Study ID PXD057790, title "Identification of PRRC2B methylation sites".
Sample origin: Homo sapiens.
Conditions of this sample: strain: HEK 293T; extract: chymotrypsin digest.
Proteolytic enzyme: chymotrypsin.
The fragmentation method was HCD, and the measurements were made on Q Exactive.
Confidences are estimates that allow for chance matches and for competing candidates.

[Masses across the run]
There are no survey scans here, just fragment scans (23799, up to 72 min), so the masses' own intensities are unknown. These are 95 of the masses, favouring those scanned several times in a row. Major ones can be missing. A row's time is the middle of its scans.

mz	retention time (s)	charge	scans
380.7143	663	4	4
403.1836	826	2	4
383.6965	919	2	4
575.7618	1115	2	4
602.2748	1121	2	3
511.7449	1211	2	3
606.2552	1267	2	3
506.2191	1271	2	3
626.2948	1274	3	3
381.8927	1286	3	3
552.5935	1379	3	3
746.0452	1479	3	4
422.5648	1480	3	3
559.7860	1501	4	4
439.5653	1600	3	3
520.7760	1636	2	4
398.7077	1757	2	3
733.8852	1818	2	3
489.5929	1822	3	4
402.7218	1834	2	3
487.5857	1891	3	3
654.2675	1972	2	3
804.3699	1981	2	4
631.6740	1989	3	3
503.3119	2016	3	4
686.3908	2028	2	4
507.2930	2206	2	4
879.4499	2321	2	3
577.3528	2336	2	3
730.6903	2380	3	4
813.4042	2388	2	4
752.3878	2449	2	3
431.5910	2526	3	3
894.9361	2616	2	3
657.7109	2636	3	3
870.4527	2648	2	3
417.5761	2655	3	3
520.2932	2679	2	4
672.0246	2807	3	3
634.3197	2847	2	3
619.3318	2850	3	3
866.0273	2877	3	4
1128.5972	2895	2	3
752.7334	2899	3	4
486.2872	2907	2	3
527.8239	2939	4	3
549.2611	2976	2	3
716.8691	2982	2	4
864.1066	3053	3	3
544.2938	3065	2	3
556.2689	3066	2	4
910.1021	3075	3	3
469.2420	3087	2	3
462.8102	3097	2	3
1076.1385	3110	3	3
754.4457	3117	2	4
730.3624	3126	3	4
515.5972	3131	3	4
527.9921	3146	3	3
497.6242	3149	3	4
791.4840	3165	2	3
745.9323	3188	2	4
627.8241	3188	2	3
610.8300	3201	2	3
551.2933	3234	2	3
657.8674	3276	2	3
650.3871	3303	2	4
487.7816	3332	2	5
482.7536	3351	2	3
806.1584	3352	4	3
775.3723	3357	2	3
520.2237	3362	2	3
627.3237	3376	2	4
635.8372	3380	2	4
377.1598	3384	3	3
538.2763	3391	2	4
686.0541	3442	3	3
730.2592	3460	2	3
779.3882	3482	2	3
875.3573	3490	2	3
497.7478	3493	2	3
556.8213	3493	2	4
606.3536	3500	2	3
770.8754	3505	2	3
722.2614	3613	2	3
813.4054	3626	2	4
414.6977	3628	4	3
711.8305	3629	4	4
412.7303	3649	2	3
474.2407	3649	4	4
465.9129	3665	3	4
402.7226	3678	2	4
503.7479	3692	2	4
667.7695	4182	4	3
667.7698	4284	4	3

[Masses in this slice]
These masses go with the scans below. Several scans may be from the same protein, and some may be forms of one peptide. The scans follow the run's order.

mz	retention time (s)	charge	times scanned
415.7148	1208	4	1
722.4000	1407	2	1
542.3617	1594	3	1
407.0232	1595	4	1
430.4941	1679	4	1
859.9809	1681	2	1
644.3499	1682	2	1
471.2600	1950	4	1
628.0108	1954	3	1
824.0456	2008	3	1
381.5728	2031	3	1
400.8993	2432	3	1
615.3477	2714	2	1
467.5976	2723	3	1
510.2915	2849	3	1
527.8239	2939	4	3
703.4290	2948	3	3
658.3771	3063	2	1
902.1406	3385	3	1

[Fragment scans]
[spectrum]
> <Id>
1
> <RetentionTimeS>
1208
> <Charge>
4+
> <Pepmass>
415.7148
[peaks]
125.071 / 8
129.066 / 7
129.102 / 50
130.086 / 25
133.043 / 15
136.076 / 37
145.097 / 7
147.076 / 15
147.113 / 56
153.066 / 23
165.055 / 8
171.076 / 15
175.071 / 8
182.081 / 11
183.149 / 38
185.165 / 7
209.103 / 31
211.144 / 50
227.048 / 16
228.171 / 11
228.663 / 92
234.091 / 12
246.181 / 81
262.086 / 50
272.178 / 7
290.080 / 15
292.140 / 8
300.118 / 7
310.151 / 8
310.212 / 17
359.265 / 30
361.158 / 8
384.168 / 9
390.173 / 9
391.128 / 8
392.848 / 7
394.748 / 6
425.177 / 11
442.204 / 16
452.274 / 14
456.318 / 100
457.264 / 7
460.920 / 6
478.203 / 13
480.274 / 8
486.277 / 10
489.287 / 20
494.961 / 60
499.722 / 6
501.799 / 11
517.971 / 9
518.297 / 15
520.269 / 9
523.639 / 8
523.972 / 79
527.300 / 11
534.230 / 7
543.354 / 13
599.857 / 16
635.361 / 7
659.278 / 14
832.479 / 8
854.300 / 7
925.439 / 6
Candidates:
1. TC[Carbamidomethyl]EATHKTSTSPIVK (0.99)
Ions assigned: 456.318 (y4), 228.663 (y4 2+), 246.181 (y2), 147.113 (y1), 129.102 (y1-H2O), 262.086 (b2), 359.265 (y3), 130.086 (y1-NH3), 310.212 (int. PIV), 133.043 (C(cam) immonium), 543.354 (y5), 234.091 (a2), 228.171 (y2-H2O), 520.269 (y14 3+), 292.140 (int. ATH-H2O), 832.479 (y8), 391.128 (b3), 310.151 (int. ATH), 635.361 (y12 2+), 272.178 (y5 2+), 499.722 (b9-H2O 2+)

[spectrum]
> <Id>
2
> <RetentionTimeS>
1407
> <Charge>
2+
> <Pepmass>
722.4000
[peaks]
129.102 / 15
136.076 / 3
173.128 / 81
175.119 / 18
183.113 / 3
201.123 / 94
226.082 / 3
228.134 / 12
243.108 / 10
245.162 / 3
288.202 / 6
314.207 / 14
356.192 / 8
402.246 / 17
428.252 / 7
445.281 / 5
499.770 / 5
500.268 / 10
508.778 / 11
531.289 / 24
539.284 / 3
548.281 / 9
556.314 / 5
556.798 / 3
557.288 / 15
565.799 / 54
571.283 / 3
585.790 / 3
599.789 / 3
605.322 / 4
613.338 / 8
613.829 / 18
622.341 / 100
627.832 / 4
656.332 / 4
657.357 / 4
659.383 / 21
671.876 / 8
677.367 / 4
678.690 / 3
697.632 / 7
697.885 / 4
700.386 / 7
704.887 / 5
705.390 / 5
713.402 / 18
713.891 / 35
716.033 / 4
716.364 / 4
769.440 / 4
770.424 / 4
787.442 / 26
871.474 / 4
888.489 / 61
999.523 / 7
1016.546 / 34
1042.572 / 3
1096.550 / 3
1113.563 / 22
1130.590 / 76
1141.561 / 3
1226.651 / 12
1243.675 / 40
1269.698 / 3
Candidates:
1. TVINQTQKENLR (0.99)
Source protein: Large ribosomal subunit protein uL29 (RPL35, P42766)
Ions assigned: 622.341 (y10 2+), 201.123 (b2), 173.128 (a2), 1130.590 (y9), 888.489 (y7), 565.799 (y9 2+), 1243.675 (y10), 713.891 (prec-NH3 2+), 1016.546 (y8), 787.442 (y6), 531.289 (y4), 1113.563 (y9-NH3), 659.383 (y5), 613.829 (y10-NH3 2+), 175.119 (y1), 402.246 (y3), 557.288 (y9-NH3 2+), 314.207 (b3), 228.134 (int. IN), 1226.651 (y10-NH3), 508.778 (y8 2+), 243.108 (int. NQ), 500.268 (y8-NH3 2+), 356.192 (int. INQ), 671.876 (y11 2+), 613.338 (y10-H2O 2+), 999.523 (y8-NH3), 428.252 (b4), 288.202 (y2), 556.314 (b5), 499.770 (y8-H2O 2+), 657.357 (b6), 556.798 (y9-H2O 2+), 183.113 (b2-H2O), 539.284 (b5-NH3)

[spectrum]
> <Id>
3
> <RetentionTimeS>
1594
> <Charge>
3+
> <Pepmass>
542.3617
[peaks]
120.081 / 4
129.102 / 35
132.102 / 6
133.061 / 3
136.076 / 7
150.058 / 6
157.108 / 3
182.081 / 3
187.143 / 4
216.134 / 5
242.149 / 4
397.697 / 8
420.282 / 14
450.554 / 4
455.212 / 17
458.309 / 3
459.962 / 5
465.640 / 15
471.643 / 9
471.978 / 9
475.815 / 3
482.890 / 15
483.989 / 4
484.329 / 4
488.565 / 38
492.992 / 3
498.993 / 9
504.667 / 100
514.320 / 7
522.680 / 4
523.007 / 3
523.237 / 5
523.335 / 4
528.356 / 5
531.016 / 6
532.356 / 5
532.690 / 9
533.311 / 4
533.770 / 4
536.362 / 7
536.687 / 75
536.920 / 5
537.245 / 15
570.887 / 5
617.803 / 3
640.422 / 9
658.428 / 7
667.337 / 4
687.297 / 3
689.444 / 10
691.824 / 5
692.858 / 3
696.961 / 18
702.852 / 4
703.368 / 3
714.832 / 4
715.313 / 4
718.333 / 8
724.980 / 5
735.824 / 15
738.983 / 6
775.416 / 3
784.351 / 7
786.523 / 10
Candidates:
1. SKIRVVRKSIARVL (0.90)
Source protein: Large ribosomal subunit protein uL29 (RPL35, P42766)
Ions assigned: 536.687 (prec-NH3 3+), 696.961 (y12-NH3 2+), 420.282 (b7 2+), 786.523 (y7), 689.444 (b12-NH3 2+), 640.422 (y6-H2O), 536.362 (prec-H2O 3+), 658.428 (y6), 738.983 (b13-NH3 2+), 132.102 (y1), 570.887 (y10 2+), 216.134 (b2), 484.329 (b8 2+), 475.815 (b8-NH3 2+), 458.309 (y4)

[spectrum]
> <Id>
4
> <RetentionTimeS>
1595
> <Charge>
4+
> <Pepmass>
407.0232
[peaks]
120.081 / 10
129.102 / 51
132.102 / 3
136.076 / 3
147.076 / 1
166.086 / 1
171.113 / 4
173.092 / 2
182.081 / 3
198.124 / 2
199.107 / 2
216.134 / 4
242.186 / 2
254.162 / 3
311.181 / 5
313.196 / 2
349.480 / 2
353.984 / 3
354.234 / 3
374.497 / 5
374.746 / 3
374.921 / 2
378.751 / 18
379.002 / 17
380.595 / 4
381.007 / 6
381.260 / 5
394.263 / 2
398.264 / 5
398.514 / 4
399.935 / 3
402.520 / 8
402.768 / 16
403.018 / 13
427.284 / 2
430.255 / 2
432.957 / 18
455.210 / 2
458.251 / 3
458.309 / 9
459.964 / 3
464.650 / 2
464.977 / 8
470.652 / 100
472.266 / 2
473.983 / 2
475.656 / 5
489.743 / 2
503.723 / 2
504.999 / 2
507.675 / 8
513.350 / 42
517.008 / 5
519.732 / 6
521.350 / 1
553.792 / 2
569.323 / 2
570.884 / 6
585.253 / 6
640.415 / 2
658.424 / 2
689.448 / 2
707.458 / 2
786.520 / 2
The same neutral mass as scan 3, in a different charge state and at about the same time. The peaks in common include that scan's b2, y1, y4, y6, y7 and y10 2+.
Candidates:
1. SKIRVVRKSIARVL (0.99)
Source protein: Large ribosomal subunit protein uL29 (RPL35, P42766)
Ions assigned: 470.652 (y12 3+), 513.350 (y13 3+), 432.957 (y11 3+), 402.768 (prec-NH3 4+), 403.018 (prec-NH3 4+ M+1), 458.309 (y4), 402.520 (prec-H2O 4+), 570.884 (y10 2+), 216.134 (b2), 132.102 (y1), 658.424 (y6), 640.415 (y6-H2O), 198.124 (b2-H2O), 689.448 (b12-NH3 2+), 786.520 (y7), 242.186 (int. KI), 199.107 (b2-NH3), 521.350 (y9 2+)

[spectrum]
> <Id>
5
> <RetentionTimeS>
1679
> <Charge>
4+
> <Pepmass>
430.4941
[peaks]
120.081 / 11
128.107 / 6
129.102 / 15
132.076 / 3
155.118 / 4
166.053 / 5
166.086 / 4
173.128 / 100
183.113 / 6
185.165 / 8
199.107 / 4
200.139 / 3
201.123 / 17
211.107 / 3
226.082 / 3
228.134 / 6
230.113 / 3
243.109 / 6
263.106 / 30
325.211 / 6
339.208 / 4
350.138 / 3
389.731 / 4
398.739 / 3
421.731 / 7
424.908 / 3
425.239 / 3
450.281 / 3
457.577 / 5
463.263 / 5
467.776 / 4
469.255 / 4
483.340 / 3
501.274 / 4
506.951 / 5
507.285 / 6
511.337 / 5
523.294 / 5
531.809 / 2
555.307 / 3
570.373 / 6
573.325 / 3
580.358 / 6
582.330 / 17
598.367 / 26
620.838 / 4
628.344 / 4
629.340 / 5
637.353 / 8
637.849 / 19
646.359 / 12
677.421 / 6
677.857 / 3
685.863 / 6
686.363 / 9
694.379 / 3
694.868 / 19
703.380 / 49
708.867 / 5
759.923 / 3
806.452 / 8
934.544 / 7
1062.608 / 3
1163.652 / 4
Relative to scan 2, the neutral mass is about 275.16 Da heavier. The peaks in common include that scan's b2. Moved by the same mass: scan 2's y1 to 450.281 (y3 here), y4 to 806.452 (y6 here), y5 to 934.544 (y7 here), y6 to 1062.608 (y8 here), y7 to 1163.652 (y9 here).
Candidates:
1. TVINQTQKENLRKF (0.99)
Source protein: Large ribosomal subunit protein uL29 (RPL35, P42766)
Ions assigned: 173.128 (a2), 703.380 (y11 2+), 694.868 (y11-NH3 2+), 637.849 (y10-NH3 2+), 582.330 (y9 2+), 201.123 (b2), 646.359 (y10 2+), 120.081 (F immonium), 806.452 (y6), 637.353 (y10-H2O 2+), 934.544 (y7), 228.134 (int. IN), 507.285 (y12 3+ M+1), 243.109 (int. NQ), 183.113 (b2-H2O), 506.951 (y12 3+), 523.294 (y8-NH3 2+), 166.086 (y1), 1163.652 (y9), 339.208 (y5 2+), 469.255 (y11 3+), 467.776 (y7 2+), 1062.608 (y8), 694.379 (y11-H2O 2+), 230.113 (int. QT), 759.923 (y12 2+), 573.325 (y9-H2O 2+), 450.281 (y3), 200.139 (int. IN-CO), 531.809 (y8 2+)

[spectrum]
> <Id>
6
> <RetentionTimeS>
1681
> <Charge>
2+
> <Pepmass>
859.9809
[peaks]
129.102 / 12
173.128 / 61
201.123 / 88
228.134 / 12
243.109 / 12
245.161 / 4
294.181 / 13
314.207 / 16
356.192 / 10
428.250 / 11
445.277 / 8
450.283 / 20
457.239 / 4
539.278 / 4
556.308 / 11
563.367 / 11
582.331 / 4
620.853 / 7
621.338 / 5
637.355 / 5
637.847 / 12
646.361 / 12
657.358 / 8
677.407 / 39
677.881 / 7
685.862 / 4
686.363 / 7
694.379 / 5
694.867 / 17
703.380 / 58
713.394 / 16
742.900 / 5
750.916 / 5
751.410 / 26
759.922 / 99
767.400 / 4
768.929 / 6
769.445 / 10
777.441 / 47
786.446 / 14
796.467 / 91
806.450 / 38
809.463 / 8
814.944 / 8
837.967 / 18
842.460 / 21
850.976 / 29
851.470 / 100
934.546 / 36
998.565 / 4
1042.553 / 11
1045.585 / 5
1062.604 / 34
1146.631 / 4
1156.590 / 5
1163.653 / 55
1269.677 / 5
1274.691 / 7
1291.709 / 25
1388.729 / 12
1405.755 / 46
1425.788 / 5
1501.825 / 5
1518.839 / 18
Same neutral mass as scan 5, in a different charge state and at about the same time. The peaks in common include scan 5's y6, y7, y8, y9, y9 2+, y10 2+, y11 2+ and y12 2+.
Candidates:
1. TVINQTQKENLRKF (0.99)
Source protein: Large ribosomal subunit protein uL29 (RPL35, P42766)
Ions assigned: 851.470 (prec-NH3 2+), 759.922 (y12 2+), 201.123 (b2), 173.128 (a2), 703.380 (y11 2+), 1163.653 (y9), 777.441 (b13 2+), 1405.755 (y11), 677.407 (y5), 806.450 (y6), 934.546 (y7), 1062.604 (y8), 850.976 (prec-H2O 2+), 751.410 (y12-NH3 2+), 1291.709 (y10), 450.283 (y3), 1518.839 (y12), 694.867 (y11-NH3 2+), 314.207 (b3), 713.394 (b12 2+), 294.181 (y2), 637.847 (y10-NH3 2+), 646.361 (y10 2+), 1388.729 (y11-NH3), 228.134 (int. IN), 243.109 (int. NQ), 428.250 (b4), 563.367 (y4), 1042.553 (b9), 556.308 (b5), 356.192 (int. INQ), 809.463 (y13 2+), 657.358 (b6), 1274.691 (y10-NH3), 768.929 (b13-NH3 2+), 1269.677 (b11), 694.379 (y11-H2O 2+), 1045.585 (y8-NH3), 750.916 (y12-H2O 2+), 637.355 (y10-H2O 2+), 1156.590 (b10), 1425.788 (b12), 1501.825 (y12-NH3), 582.331 (y9 2+), 1146.631 (y9-NH3), 767.400 (b7-H2O), 539.278 (b5-NH3), 457.239 (int. INQT)

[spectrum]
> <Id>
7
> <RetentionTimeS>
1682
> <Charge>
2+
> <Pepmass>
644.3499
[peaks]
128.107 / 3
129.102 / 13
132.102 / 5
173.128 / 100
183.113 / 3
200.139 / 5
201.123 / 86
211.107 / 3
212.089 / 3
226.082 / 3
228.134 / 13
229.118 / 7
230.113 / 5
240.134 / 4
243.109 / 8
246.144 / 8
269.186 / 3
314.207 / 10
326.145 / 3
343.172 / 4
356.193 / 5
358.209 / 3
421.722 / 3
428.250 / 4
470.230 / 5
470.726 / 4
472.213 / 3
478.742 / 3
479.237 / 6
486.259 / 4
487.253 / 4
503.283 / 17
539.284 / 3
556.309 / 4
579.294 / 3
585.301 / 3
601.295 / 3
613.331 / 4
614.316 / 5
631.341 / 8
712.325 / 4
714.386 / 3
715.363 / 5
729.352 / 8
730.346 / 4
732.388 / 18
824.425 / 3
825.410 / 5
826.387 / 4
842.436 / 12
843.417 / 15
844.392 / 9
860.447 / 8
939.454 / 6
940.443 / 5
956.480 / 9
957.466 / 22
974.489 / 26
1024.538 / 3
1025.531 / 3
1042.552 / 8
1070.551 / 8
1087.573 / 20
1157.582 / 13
Compared with scan 2, this peptide measures about 156.10 Da lighter. The peaks in common include that scan's b2, b3, b4 and b5. Moved by the same mass: scan 2's y2 to 132.102 (y1 here), y3 to 246.144 (y2 here), y5 to 503.283 (y4 here), y6 to 631.341 (y5 here), y7 to 732.388 (y6 here).
Candidates:
1. TVINQTQKENL (0.99)
Source protein: Large ribosomal subunit protein uL29 (RPL35, P42766)
Ions assigned: 173.128 (a2), 201.123 (b2), 974.489 (y8), 957.466 (y8-NH3), 1087.573 (y9), 732.388 (y6), 503.283 (y4), 843.417 (y7-NH3), 228.134 (y2-H2O), 842.436 (y7-H2O), 314.207 (b3), 956.480 (y8-H2O), 1042.552 (b9), 860.447 (y7), 243.109 (int. NQ), 246.144 (y2), 631.341 (y5), 1070.551 (y9-NH3), 229.118 (y2-NH3), 479.237 (y8-NH3 2+), 356.193 (int. INQ), 614.316 (y5-NH3), 132.102 (y1), 715.363 (y6-NH3), 230.113 (int. QT), 556.309 (b5), 487.253 (int. TQKE), 613.331 (y5-H2O), 486.259 (y4-NH3), 428.250 (b4), 478.742 (y8-H2O 2+), 358.209 (int. TQK), 472.213 (int. NQTQ), 183.113 (b2-H2O), 1025.531 (b9-NH3), 539.284 (b5-NH3), 421.722 (y7-H2O 2+), 1024.538 (b9-H2O)

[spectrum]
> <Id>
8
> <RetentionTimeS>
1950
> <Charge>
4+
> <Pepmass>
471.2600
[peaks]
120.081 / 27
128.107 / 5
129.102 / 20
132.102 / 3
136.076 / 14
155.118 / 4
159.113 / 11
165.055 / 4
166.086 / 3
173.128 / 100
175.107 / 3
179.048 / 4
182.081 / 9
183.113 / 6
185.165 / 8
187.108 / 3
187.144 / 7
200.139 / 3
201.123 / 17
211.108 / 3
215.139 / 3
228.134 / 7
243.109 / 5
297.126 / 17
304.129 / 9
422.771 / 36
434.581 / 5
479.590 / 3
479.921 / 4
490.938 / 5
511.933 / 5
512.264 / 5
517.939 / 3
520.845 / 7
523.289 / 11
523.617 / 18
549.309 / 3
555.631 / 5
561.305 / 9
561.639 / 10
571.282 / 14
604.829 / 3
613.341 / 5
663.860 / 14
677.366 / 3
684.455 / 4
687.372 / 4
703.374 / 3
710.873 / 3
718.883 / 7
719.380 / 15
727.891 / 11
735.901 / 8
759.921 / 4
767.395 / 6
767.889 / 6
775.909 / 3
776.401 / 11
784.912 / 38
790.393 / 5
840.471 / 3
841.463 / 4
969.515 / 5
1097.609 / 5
Against scan 5, the neutral mass is about 163.06 Da heavier. Recurring here: scan 5's b2. Shifted by that mass, divided by the ion's charge: scan 5's y3 to 613.341 (y4 here), y6 to 969.515 (y7 here), y7 to 1097.609 (y8 here), y7 2+ to 549.309 (y8 2+ here), y9 2+ to 663.860 (y10 2+ here).
Candidates:
1. TVINQTQKENLRKFY (0.99)
Source protein: Large ribosomal subunit protein uL29 (RPL35, P42766)
Ions assigned: 173.128 (a2), 784.912 (y12 2+), 120.081 (F immonium), 201.123 (b2), 719.380 (y11-NH3 2+), 136.076 (Y immonium), 663.860 (y10 2+), 776.401 (y12-NH3 2+), 727.891 (y11 2+), 561.639 (y13 3+ M+1), 182.081 (y1), 561.305 (y13 3+), 718.883 (y11-H2O 2+), 228.134 (int. IN), 183.113 (b2-H2O), 969.515 (y7), 243.109 (int. NQ), 613.341 (y4), 1097.609 (y8), 840.471 (y6), 604.829 (y9-NH3 2+), 549.309 (y8 2+), 775.909 (y12-H2O 2+), 200.139 (int. IN-CO)

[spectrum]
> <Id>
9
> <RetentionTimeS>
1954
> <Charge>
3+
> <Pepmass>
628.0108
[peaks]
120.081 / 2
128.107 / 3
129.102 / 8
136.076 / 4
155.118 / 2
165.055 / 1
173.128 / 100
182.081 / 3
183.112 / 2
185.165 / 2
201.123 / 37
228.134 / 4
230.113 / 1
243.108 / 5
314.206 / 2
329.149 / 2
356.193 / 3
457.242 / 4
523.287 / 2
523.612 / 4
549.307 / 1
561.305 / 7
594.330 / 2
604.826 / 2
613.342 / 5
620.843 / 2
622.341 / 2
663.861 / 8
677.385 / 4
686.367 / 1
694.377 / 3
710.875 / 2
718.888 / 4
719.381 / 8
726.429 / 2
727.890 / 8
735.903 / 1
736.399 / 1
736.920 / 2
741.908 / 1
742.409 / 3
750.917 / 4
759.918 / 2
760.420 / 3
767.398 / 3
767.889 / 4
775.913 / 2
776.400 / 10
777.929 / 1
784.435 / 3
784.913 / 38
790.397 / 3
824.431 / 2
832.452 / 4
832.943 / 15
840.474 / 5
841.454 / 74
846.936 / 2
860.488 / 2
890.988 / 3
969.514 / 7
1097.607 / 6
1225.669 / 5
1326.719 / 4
Same neutral mass as scan 8, in a different charge state and at about the same time. The peaks in common include that scan's y6, y7, y8, y8 2+, y10 2+, y11 2+, y12 2+ and y13 3+.
Candidates:
1. TVINQTQKENLRKFY (0.99)
Source protein: Large ribosomal subunit protein uL29 (RPL35, P42766)
Ions assigned: 173.128 (a2), 841.454 (y13 2+), 784.913 (y12 2+), 201.123 (b2), 832.943 (y13-NH3 2+), 776.400 (y12-NH3 2+), 719.381 (y11-NH3 2+), 663.861 (y10 2+), 727.890 (y11 2+), 969.514 (y7), 561.305 (y13 3+), 1097.607 (y8), 1225.669 (y9), 613.342 (y4), 840.474 (y6), 243.108 (int. NQ), 1326.719 (y10), 523.612 (y12 3+), 228.134 (int. IN), 832.452 (y13-H2O 2+), 136.076 (Y immonium), 718.888 (y11-H2O 2+), 457.242 (y3), 890.988 (y14 2+), 182.081 (y1), 356.193 (int. INQ), 767.398 (b7-H2O), 314.206 (b3), 775.913 (y12-H2O 2+), 329.149 (y2), 120.081 (F immonium), 183.112 (b2-H2O), 622.341 (prec-NH3 3+), 594.330 (y14 3+), 726.429 (y5), 604.826 (y9-NH3 2+), 230.113 (int. QT), 549.307 (y8 2+)

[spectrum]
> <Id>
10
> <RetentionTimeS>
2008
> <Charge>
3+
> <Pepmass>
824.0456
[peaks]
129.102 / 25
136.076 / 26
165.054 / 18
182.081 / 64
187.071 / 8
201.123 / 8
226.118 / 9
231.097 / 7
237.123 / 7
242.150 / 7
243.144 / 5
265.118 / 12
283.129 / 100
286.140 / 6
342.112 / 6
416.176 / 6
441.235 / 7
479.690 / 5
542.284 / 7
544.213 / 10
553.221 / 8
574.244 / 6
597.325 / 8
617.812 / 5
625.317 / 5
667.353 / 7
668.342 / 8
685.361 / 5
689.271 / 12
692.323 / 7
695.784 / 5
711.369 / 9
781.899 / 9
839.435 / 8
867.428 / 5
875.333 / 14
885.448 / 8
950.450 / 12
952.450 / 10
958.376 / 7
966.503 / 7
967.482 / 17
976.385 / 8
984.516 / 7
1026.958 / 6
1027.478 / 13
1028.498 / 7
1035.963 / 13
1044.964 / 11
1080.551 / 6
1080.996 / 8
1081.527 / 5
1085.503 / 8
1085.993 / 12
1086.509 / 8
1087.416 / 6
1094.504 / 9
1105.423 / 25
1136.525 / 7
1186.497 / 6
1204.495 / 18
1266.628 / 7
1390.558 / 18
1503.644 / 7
Candidates:
1. DGKDGTDGETEVGEIQQNKSVTY (0.99)
Source protein: Zinc finger CCHC domain-containing protein 8 (ZCCHC8, Q6NZY4)
Ions assigned: 283.129 (y2), 182.081 (y1), 136.076 (Y immonium), 1105.423 (b11), 1204.495 (b12), 1390.558 (b14), 967.482 (y8), 875.333 (b9), 1035.963 (b20-H2O 2+), 265.118 (y2-H2O), 1085.993 (b21-NH3 2+), 950.450 (y8-NH3), 689.271 (b7), 1044.964 (b20 2+), 544.213 (b11-H2O 2+), 711.369 (y6), 1094.504 (b21 2+), 187.071 (int. GE), 1085.503 (y20 2+), 976.385 (b10), 553.221 (b11 2+), 201.123 (int. VT), 597.325 (y5), 839.435 (y7), 1266.628 (y11), 1503.644 (b15), 1136.525 (b22-NH3 2+), 242.150 (int. IQ), 958.376 (b10-H2O), 231.097 (int. ET), 1186.497 (b12-H2O), 1080.551 (y9), 574.244 (b6), 416.176 (b4), 1087.416 (b11-H2O), 286.140 (int. EVG), 625.317 (y11-NH3 2+), 695.784 (b14 2+), 243.144 (int. NK), 479.690 (b10-H2O 2+)

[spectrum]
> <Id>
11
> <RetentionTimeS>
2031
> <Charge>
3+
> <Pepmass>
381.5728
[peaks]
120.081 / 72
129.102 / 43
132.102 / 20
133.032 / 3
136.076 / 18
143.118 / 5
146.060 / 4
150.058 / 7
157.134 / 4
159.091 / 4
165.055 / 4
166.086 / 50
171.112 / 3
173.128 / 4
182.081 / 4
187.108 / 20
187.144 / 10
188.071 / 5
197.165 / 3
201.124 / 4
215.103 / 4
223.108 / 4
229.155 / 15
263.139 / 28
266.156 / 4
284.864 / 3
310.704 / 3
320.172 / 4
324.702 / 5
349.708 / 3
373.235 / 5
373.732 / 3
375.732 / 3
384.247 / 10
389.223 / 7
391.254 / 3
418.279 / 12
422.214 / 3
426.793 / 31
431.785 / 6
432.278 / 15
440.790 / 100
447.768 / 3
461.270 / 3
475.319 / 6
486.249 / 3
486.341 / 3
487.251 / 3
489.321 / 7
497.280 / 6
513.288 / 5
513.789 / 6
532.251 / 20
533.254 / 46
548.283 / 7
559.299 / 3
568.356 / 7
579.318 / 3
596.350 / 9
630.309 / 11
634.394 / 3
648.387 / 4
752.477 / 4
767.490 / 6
Candidates:
1. KKRVPTGLPF (0.80)
Source protein: Protein-S-isoprenylcysteine O-methyltransferase (ICMT, O60725), if the peptide is right
Ions assigned: 440.790 (b8 2+), 120.081 (F immonium), 166.086 (y1), 129.102 (b2 2+), 263.139 (y2), 432.278 (b8-NH3 2+), 384.247 (b7 2+), 489.321 (b9 2+), 431.785 (b8-H2O 2+), 767.490 (b7), 143.118 (int. GL-CO), 171.112 (int. GL), 375.732 (b7-NH3 2+)

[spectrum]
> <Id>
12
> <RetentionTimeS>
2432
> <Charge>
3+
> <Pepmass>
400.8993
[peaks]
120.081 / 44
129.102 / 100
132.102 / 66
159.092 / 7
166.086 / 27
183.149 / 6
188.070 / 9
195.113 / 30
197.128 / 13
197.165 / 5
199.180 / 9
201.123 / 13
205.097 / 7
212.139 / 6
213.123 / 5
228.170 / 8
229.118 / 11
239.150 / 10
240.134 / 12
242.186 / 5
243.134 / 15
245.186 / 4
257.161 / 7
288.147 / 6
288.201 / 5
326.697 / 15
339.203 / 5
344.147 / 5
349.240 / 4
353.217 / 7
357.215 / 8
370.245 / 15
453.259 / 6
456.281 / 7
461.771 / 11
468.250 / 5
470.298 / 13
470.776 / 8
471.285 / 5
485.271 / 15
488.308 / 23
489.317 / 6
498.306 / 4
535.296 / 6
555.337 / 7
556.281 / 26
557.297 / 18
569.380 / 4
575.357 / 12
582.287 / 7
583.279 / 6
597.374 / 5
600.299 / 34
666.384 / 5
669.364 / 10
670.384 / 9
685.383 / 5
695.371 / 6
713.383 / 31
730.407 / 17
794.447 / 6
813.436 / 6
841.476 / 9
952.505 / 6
Candidates:
1. KQLDDLKVEL (0.99)
Source protein: Large ribosomal subunit protein uL29 (RPL35, P42766)
Ions assigned: 132.102 (y1), 120.081 (b2-H2O 2+), 600.299 (b5), 713.383 (b6), 488.308 (y4), 243.134 (y2-H2O), 370.245 (b3), 485.271 (b4), 201.123 (int. LD-CO), 470.298 (y4-H2O), 240.134 (b2-NH3), 461.771 (b8-H2O 2+), 229.118 (int. LD), 239.150 (b2-H2O), 841.476 (b7), 357.215 (int. DLK), 470.776 (b8 2+), 228.170 (int. KV), 582.287 (b5-H2O), 257.161 (b2), 456.281 (int. DLKV), 353.217 (b3-NH3), 535.296 (b9 2+), 813.436 (y7-H2O), 695.371 (b6-H2O), 685.383 (a6), 344.147 (int. LDD), 242.186 (int. LK), 471.285 (y4-NH3), 468.250 (b4-NH3)

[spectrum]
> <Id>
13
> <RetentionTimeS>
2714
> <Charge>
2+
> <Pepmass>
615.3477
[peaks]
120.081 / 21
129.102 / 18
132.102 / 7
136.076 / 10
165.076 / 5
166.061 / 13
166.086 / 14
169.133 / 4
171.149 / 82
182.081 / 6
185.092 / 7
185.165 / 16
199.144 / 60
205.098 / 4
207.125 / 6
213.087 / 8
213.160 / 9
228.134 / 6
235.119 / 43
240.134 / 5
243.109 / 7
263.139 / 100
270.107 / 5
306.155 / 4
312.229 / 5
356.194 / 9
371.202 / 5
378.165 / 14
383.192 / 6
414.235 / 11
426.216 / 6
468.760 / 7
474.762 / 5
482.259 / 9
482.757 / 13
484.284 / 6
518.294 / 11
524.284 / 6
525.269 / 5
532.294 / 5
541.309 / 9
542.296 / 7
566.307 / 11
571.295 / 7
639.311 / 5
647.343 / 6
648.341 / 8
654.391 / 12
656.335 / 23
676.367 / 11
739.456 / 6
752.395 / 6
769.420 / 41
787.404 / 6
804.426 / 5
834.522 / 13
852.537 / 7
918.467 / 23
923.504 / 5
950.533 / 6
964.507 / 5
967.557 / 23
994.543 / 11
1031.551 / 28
Candidates:
1. VVINQKGIDPF (0.99)
Source protein: T-complex protein 1 subunit zeta (CCT6A, P40227) (or a close relative)
Ions assigned: 263.139 (y2), 171.149 (a2), 199.144 (b2), 1031.551 (y9), 967.557 (b9), 918.467 (y8), 120.081 (F immonium), 185.165 (int. VI-CO), 166.086 (y1), 378.165 (y3), 834.522 (b8-H2O), 676.367 (y6), 414.235 (int. KGID), 213.160 (int. VI), 356.194 (int. INQ), 213.087 (int. DP), 852.537 (b8), 243.109 (int. NQ), 185.092 (int. DP-CO), 950.533 (b9-NH3), 228.134 (int. IN), 484.284 (b9 2+), 787.404 (y7-NH3), 383.192 (int. GIDP), 371.202 (int. NQK), 312.229 (b3), 804.426 (y7)

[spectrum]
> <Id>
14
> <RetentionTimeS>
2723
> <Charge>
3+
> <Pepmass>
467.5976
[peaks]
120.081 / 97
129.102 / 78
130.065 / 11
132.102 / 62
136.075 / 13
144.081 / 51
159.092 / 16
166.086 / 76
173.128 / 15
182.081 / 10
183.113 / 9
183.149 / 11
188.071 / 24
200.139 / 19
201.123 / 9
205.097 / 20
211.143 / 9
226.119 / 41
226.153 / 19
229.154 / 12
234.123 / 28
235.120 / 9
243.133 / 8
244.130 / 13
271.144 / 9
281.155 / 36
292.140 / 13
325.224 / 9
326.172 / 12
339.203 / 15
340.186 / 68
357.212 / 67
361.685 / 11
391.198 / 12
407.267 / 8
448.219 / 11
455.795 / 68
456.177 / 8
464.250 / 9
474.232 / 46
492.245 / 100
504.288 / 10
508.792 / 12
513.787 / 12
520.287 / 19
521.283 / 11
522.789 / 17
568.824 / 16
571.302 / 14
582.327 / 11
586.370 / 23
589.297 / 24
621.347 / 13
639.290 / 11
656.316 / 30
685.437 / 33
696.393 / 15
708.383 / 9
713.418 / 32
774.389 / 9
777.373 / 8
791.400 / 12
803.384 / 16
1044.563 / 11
Candidates:
1. KFDTPVDKLPQL (0.99)
Source protein: Transcription initiation factor IIB (GTF2B, Q00403)
Ions assigned: 492.245 (b4), 120.081 (F immonium), 340.186 (y3-NH3), 357.212 (y3), 132.102 (y1), 474.232 (b4-H2O), 713.418 (y6), 589.297 (b5), 522.789 (b9 2+), 339.203 (y3-H2O), 696.393 (y6-NH3), 513.787 (b9-H2O 2+), 391.198 (b3), 1044.563 (b9), 464.250 (a4), 243.133 (y2-NH3)

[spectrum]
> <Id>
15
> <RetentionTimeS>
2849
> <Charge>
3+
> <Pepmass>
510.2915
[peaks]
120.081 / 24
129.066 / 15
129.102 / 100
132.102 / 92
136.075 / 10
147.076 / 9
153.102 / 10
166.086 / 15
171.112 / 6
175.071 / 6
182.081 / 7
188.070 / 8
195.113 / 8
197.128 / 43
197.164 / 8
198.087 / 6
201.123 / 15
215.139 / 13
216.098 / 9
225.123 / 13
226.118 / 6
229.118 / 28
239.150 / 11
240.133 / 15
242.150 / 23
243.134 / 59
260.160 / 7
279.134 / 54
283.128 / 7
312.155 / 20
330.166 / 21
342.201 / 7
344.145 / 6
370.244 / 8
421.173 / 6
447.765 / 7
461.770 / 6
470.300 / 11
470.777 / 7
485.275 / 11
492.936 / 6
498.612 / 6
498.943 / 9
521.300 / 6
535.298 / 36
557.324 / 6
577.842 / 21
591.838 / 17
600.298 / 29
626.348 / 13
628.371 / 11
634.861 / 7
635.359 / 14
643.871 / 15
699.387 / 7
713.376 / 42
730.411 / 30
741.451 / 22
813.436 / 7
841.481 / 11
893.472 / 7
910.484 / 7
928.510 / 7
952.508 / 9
Against scan 12, this peptide measures about 328.18 Da heavier. Recurring here: that scan's b3, b4, b5, b6, b7, b8 2+, b9 2+ and y1.
Candidates:
1. KQLDDLKVELSQL (0.99)
Source protein: Large ribosomal subunit protein uL29 (RPL35, P42766)
Ions assigned: 132.102 (y1), 243.134 (y2-NH3), 713.376 (b6), 535.298 (b9 2+), 600.298 (b5), 120.081 (b2-H2O 2+), 242.150 (y2-H2O), 330.166 (y3-NH3), 591.838 (b10 2+), 240.133 (b2-NH3), 635.359 (b11 2+), 626.348 (b11-H2O 2+), 470.300 (int. LKVE), 239.150 (b2-H2O), 485.275 (b4), 841.481 (b7), 370.244 (b3), 699.387 (b12 2+), 260.160 (y2), 342.201 (int. VEL), 470.777 (b8 2+), 344.145 (int. LDD), 461.770 (b8-H2O 2+)

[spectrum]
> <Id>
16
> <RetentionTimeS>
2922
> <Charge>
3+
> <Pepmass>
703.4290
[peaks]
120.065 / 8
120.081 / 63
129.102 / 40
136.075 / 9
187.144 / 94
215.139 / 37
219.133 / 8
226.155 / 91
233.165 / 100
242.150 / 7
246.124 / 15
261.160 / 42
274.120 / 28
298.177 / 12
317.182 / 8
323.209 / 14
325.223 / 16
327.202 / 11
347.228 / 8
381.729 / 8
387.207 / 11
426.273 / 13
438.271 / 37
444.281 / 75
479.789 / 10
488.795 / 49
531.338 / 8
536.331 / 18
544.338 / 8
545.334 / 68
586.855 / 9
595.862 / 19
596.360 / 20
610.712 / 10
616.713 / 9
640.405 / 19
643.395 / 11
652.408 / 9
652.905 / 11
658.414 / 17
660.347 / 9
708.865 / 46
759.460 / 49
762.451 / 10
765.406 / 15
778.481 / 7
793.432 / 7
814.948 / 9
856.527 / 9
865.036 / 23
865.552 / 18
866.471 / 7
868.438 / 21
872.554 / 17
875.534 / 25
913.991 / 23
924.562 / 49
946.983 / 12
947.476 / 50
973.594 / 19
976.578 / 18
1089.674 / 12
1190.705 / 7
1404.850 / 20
Candidates:
1. IFPPKPKDVLTITLTPKVT (0.99)
Ions assigned: 233.165 (a2), 444.281 (y4), 545.334 (y5), 120.081 (F immonium), 759.460 (y7), 924.562 (y17 2+), 261.160 (b2), 640.405 (y6-H2O), 973.594 (y9), 658.414 (y6), 325.223 (int. PKV), 323.209 (int. PPK), 426.273 (y4-H2O), 327.202 (int. TPK), 616.713 (y17 3+), 347.228 (y3), 120.065 (y1), 219.133 (y2)

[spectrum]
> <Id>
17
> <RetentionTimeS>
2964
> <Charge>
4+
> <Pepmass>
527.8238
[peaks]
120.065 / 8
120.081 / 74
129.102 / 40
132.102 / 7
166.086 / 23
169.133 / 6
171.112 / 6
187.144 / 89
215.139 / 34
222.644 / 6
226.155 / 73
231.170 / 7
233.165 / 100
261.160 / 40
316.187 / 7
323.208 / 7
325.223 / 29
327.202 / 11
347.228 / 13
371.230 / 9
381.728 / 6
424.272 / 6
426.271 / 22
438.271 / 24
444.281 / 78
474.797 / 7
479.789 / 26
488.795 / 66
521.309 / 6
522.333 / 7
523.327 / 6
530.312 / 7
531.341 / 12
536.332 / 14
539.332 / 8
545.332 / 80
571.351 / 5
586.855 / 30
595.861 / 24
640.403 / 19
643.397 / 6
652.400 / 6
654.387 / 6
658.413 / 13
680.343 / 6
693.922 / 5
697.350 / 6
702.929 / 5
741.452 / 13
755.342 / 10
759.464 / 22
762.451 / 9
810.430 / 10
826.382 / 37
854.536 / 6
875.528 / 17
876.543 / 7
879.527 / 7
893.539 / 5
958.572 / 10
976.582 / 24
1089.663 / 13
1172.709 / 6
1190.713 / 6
The same neutral mass as scan 16, at another charge. The peaks in common include scan 16's b2, y1, y3, y4, y5, y6 and y7.
Candidates:
1. IFPPKPKDVLTITLTPKVT (0.90)
Ions assigned: 233.165 (a2), 545.332 (y5), 444.281 (y4), 120.081 (F immonium), 261.160 (b2), 325.223 (int. PKV), 759.464 (y7), 426.271 (y4-H2O), 640.403 (y6-H2O), 658.413 (y6), 347.228 (y3), 741.452 (y7-H2O), 327.202 (int. TPK), 371.230 (y7-H2O 2+), 120.065 (y1), 316.187 (int. TIT), 323.208 (int. PPK), 222.644 (y4 2+), 854.536 (y8-H2O)

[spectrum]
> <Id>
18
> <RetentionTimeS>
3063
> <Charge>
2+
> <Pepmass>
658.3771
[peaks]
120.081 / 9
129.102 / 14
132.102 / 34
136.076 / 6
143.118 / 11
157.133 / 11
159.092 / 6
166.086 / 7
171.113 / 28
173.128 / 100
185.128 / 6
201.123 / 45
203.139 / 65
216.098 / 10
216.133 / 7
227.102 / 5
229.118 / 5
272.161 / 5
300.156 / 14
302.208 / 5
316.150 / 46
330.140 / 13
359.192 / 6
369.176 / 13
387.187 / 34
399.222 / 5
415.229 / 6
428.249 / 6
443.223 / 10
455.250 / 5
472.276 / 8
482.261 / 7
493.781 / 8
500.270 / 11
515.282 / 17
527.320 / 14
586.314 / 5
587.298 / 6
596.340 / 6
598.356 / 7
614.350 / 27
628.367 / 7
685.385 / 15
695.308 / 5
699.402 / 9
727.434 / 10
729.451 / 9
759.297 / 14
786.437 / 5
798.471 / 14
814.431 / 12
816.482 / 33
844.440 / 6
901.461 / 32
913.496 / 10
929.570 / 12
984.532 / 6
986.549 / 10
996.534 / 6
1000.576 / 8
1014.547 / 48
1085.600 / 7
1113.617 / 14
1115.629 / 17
Candidates:
1. SLDALSKEGIVAL (0.99)
Source protein: T-complex protein 1 subunit zeta (CCT6A, P40227)
Ions assigned: 173.128 (a2), 203.139 (y2), 1014.547 (b10), 316.150 (b3), 201.123 (b2), 132.102 (y1), 387.187 (b4), 816.482 (y8), 901.461 (b9), 171.113 (int. GI), 1115.629 (y11), 300.156 (int. LDA), 1113.617 (b11), 798.471 (y8-H2O), 369.176 (b4-H2O), 929.570 (y9), 500.270 (b5), 143.118 (int. GI-CO), 986.549 (a10), 729.451 (y7), 472.276 (a5), 482.261 (b5-H2O), 216.133 (int. SK), 844.440 (b8), 996.534 (b10-H2O), 185.128 (y2-H2O), 359.192 (a4), 428.249 (int. KEGI), 587.298 (b6), 302.208 (y3), 229.118 (int. LD), 399.222 (int. EGIV), 272.161 (int. ALS)

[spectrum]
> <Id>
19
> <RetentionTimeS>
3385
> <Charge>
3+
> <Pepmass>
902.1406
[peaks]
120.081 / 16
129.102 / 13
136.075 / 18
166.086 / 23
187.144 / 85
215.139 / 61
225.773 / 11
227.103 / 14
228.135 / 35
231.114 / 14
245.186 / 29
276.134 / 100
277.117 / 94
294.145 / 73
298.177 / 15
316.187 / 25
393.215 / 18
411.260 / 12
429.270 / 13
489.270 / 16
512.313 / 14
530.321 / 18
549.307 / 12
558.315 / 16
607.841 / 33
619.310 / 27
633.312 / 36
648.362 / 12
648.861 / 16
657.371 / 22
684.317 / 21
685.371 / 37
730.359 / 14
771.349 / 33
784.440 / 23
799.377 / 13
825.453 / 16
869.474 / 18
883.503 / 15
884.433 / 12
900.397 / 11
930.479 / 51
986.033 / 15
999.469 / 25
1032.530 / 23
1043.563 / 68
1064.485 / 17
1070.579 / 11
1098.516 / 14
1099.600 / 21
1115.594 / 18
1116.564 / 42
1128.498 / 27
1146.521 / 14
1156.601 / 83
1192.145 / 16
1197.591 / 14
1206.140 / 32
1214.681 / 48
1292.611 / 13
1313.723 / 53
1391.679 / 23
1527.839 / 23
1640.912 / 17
Candidates:
1. TITLTPKVTC[Carbamidomethyl]VVVDISKDDPEVQF (0.99)
Ions assigned: 276.134 (y2-H2O), 277.117 (y2-NH3), 187.144 (a2), 1156.601 (b21 2+), 294.145 (y2), 1043.563 (b19 2+), 215.139 (b2), 1214.681 (b11), 685.371 (int. PKVTC[Carbamidomethyl]V), 228.135 (int. VQ), 607.841 (b11 2+), 1206.140 (b22 2+), 619.310 (y5), 316.187 (b3), 1527.839 (b14), 1391.679 (y12), 166.086 (y1), 657.371 (b12 2+), 1115.594 (b10), 393.215 (y3), 530.321 (b5), 1064.485 (y9), 1640.912 (b15), 120.081 (F immonium), 648.861 (b12-NH3 2+), 558.315 (b10 2+), 298.177 (b3-H2O), 986.033 (b18 2+), 227.103 (int. PE), 512.313 (b5-H2O), 1292.611 (y11), 429.270 (b4), 648.362 (b12-H2O 2+), 411.260 (b4-H2O), 549.307 (b10-H2O 2+)

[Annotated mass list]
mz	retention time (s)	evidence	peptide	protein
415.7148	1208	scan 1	TC[Carbamidomethyl]EATHKTSTSPIVK	-
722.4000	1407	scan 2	TVINQTQKENLR	RPL35
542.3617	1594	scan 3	SKIRVVRKSIARVL	RPL35
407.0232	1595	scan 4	SKIRVVRKSIARVL	RPL35
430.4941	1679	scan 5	TVINQTQKENLRKF	RPL35
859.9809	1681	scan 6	TVINQTQKENLRKF	RPL35
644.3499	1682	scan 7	TVINQTQKENL	RPL35
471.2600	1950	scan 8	TVINQTQKENLRKFY	RPL35
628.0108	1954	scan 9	TVINQTQKENLRKFY	RPL35
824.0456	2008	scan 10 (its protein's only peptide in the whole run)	DGKDGTDGETEVGEIQQNKSVTY	ZCCHC8 (rests on one peptide)
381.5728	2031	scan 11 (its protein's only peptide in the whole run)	KKRVPTGLPF (uncertain)	ICMT, if the peptide is right (rests on one peptide)
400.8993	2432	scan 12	KQLDDLKVEL	RPL35
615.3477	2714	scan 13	VVINQKGIDPF	CCT6A (or a close relative)
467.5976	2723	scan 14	KFDTPVDKLPQL	GTF2B
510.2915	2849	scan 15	KQLDDLKVELSQL	RPL35
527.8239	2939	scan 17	IFPPKPKDVLTITLTPKVT	-
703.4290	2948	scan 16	IFPPKPKDVLTITLTPKVT	-
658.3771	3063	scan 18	SLDALSKEGIVAL	CCT6A
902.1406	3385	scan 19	TITLTPKVTC[Carbamidomethyl]VVVDISKDDPEVQF	-

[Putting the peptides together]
- Scans 2, 3, 4, 5, 6, 7, 8, 9, 12 and 15: 7 peptides of Large ribosomal subunit protein uL29 (RPL35, P42766). These scans cover residues 19-31 and 45-73 of its 123 residues.
- Scans 13 and 18: 2 peptides of T-complex protein 1 subunit zeta (CCT6A, P40227). These scans cover residues 290-313 of its 531 residues. 1 of the peptides could also come from a close relative.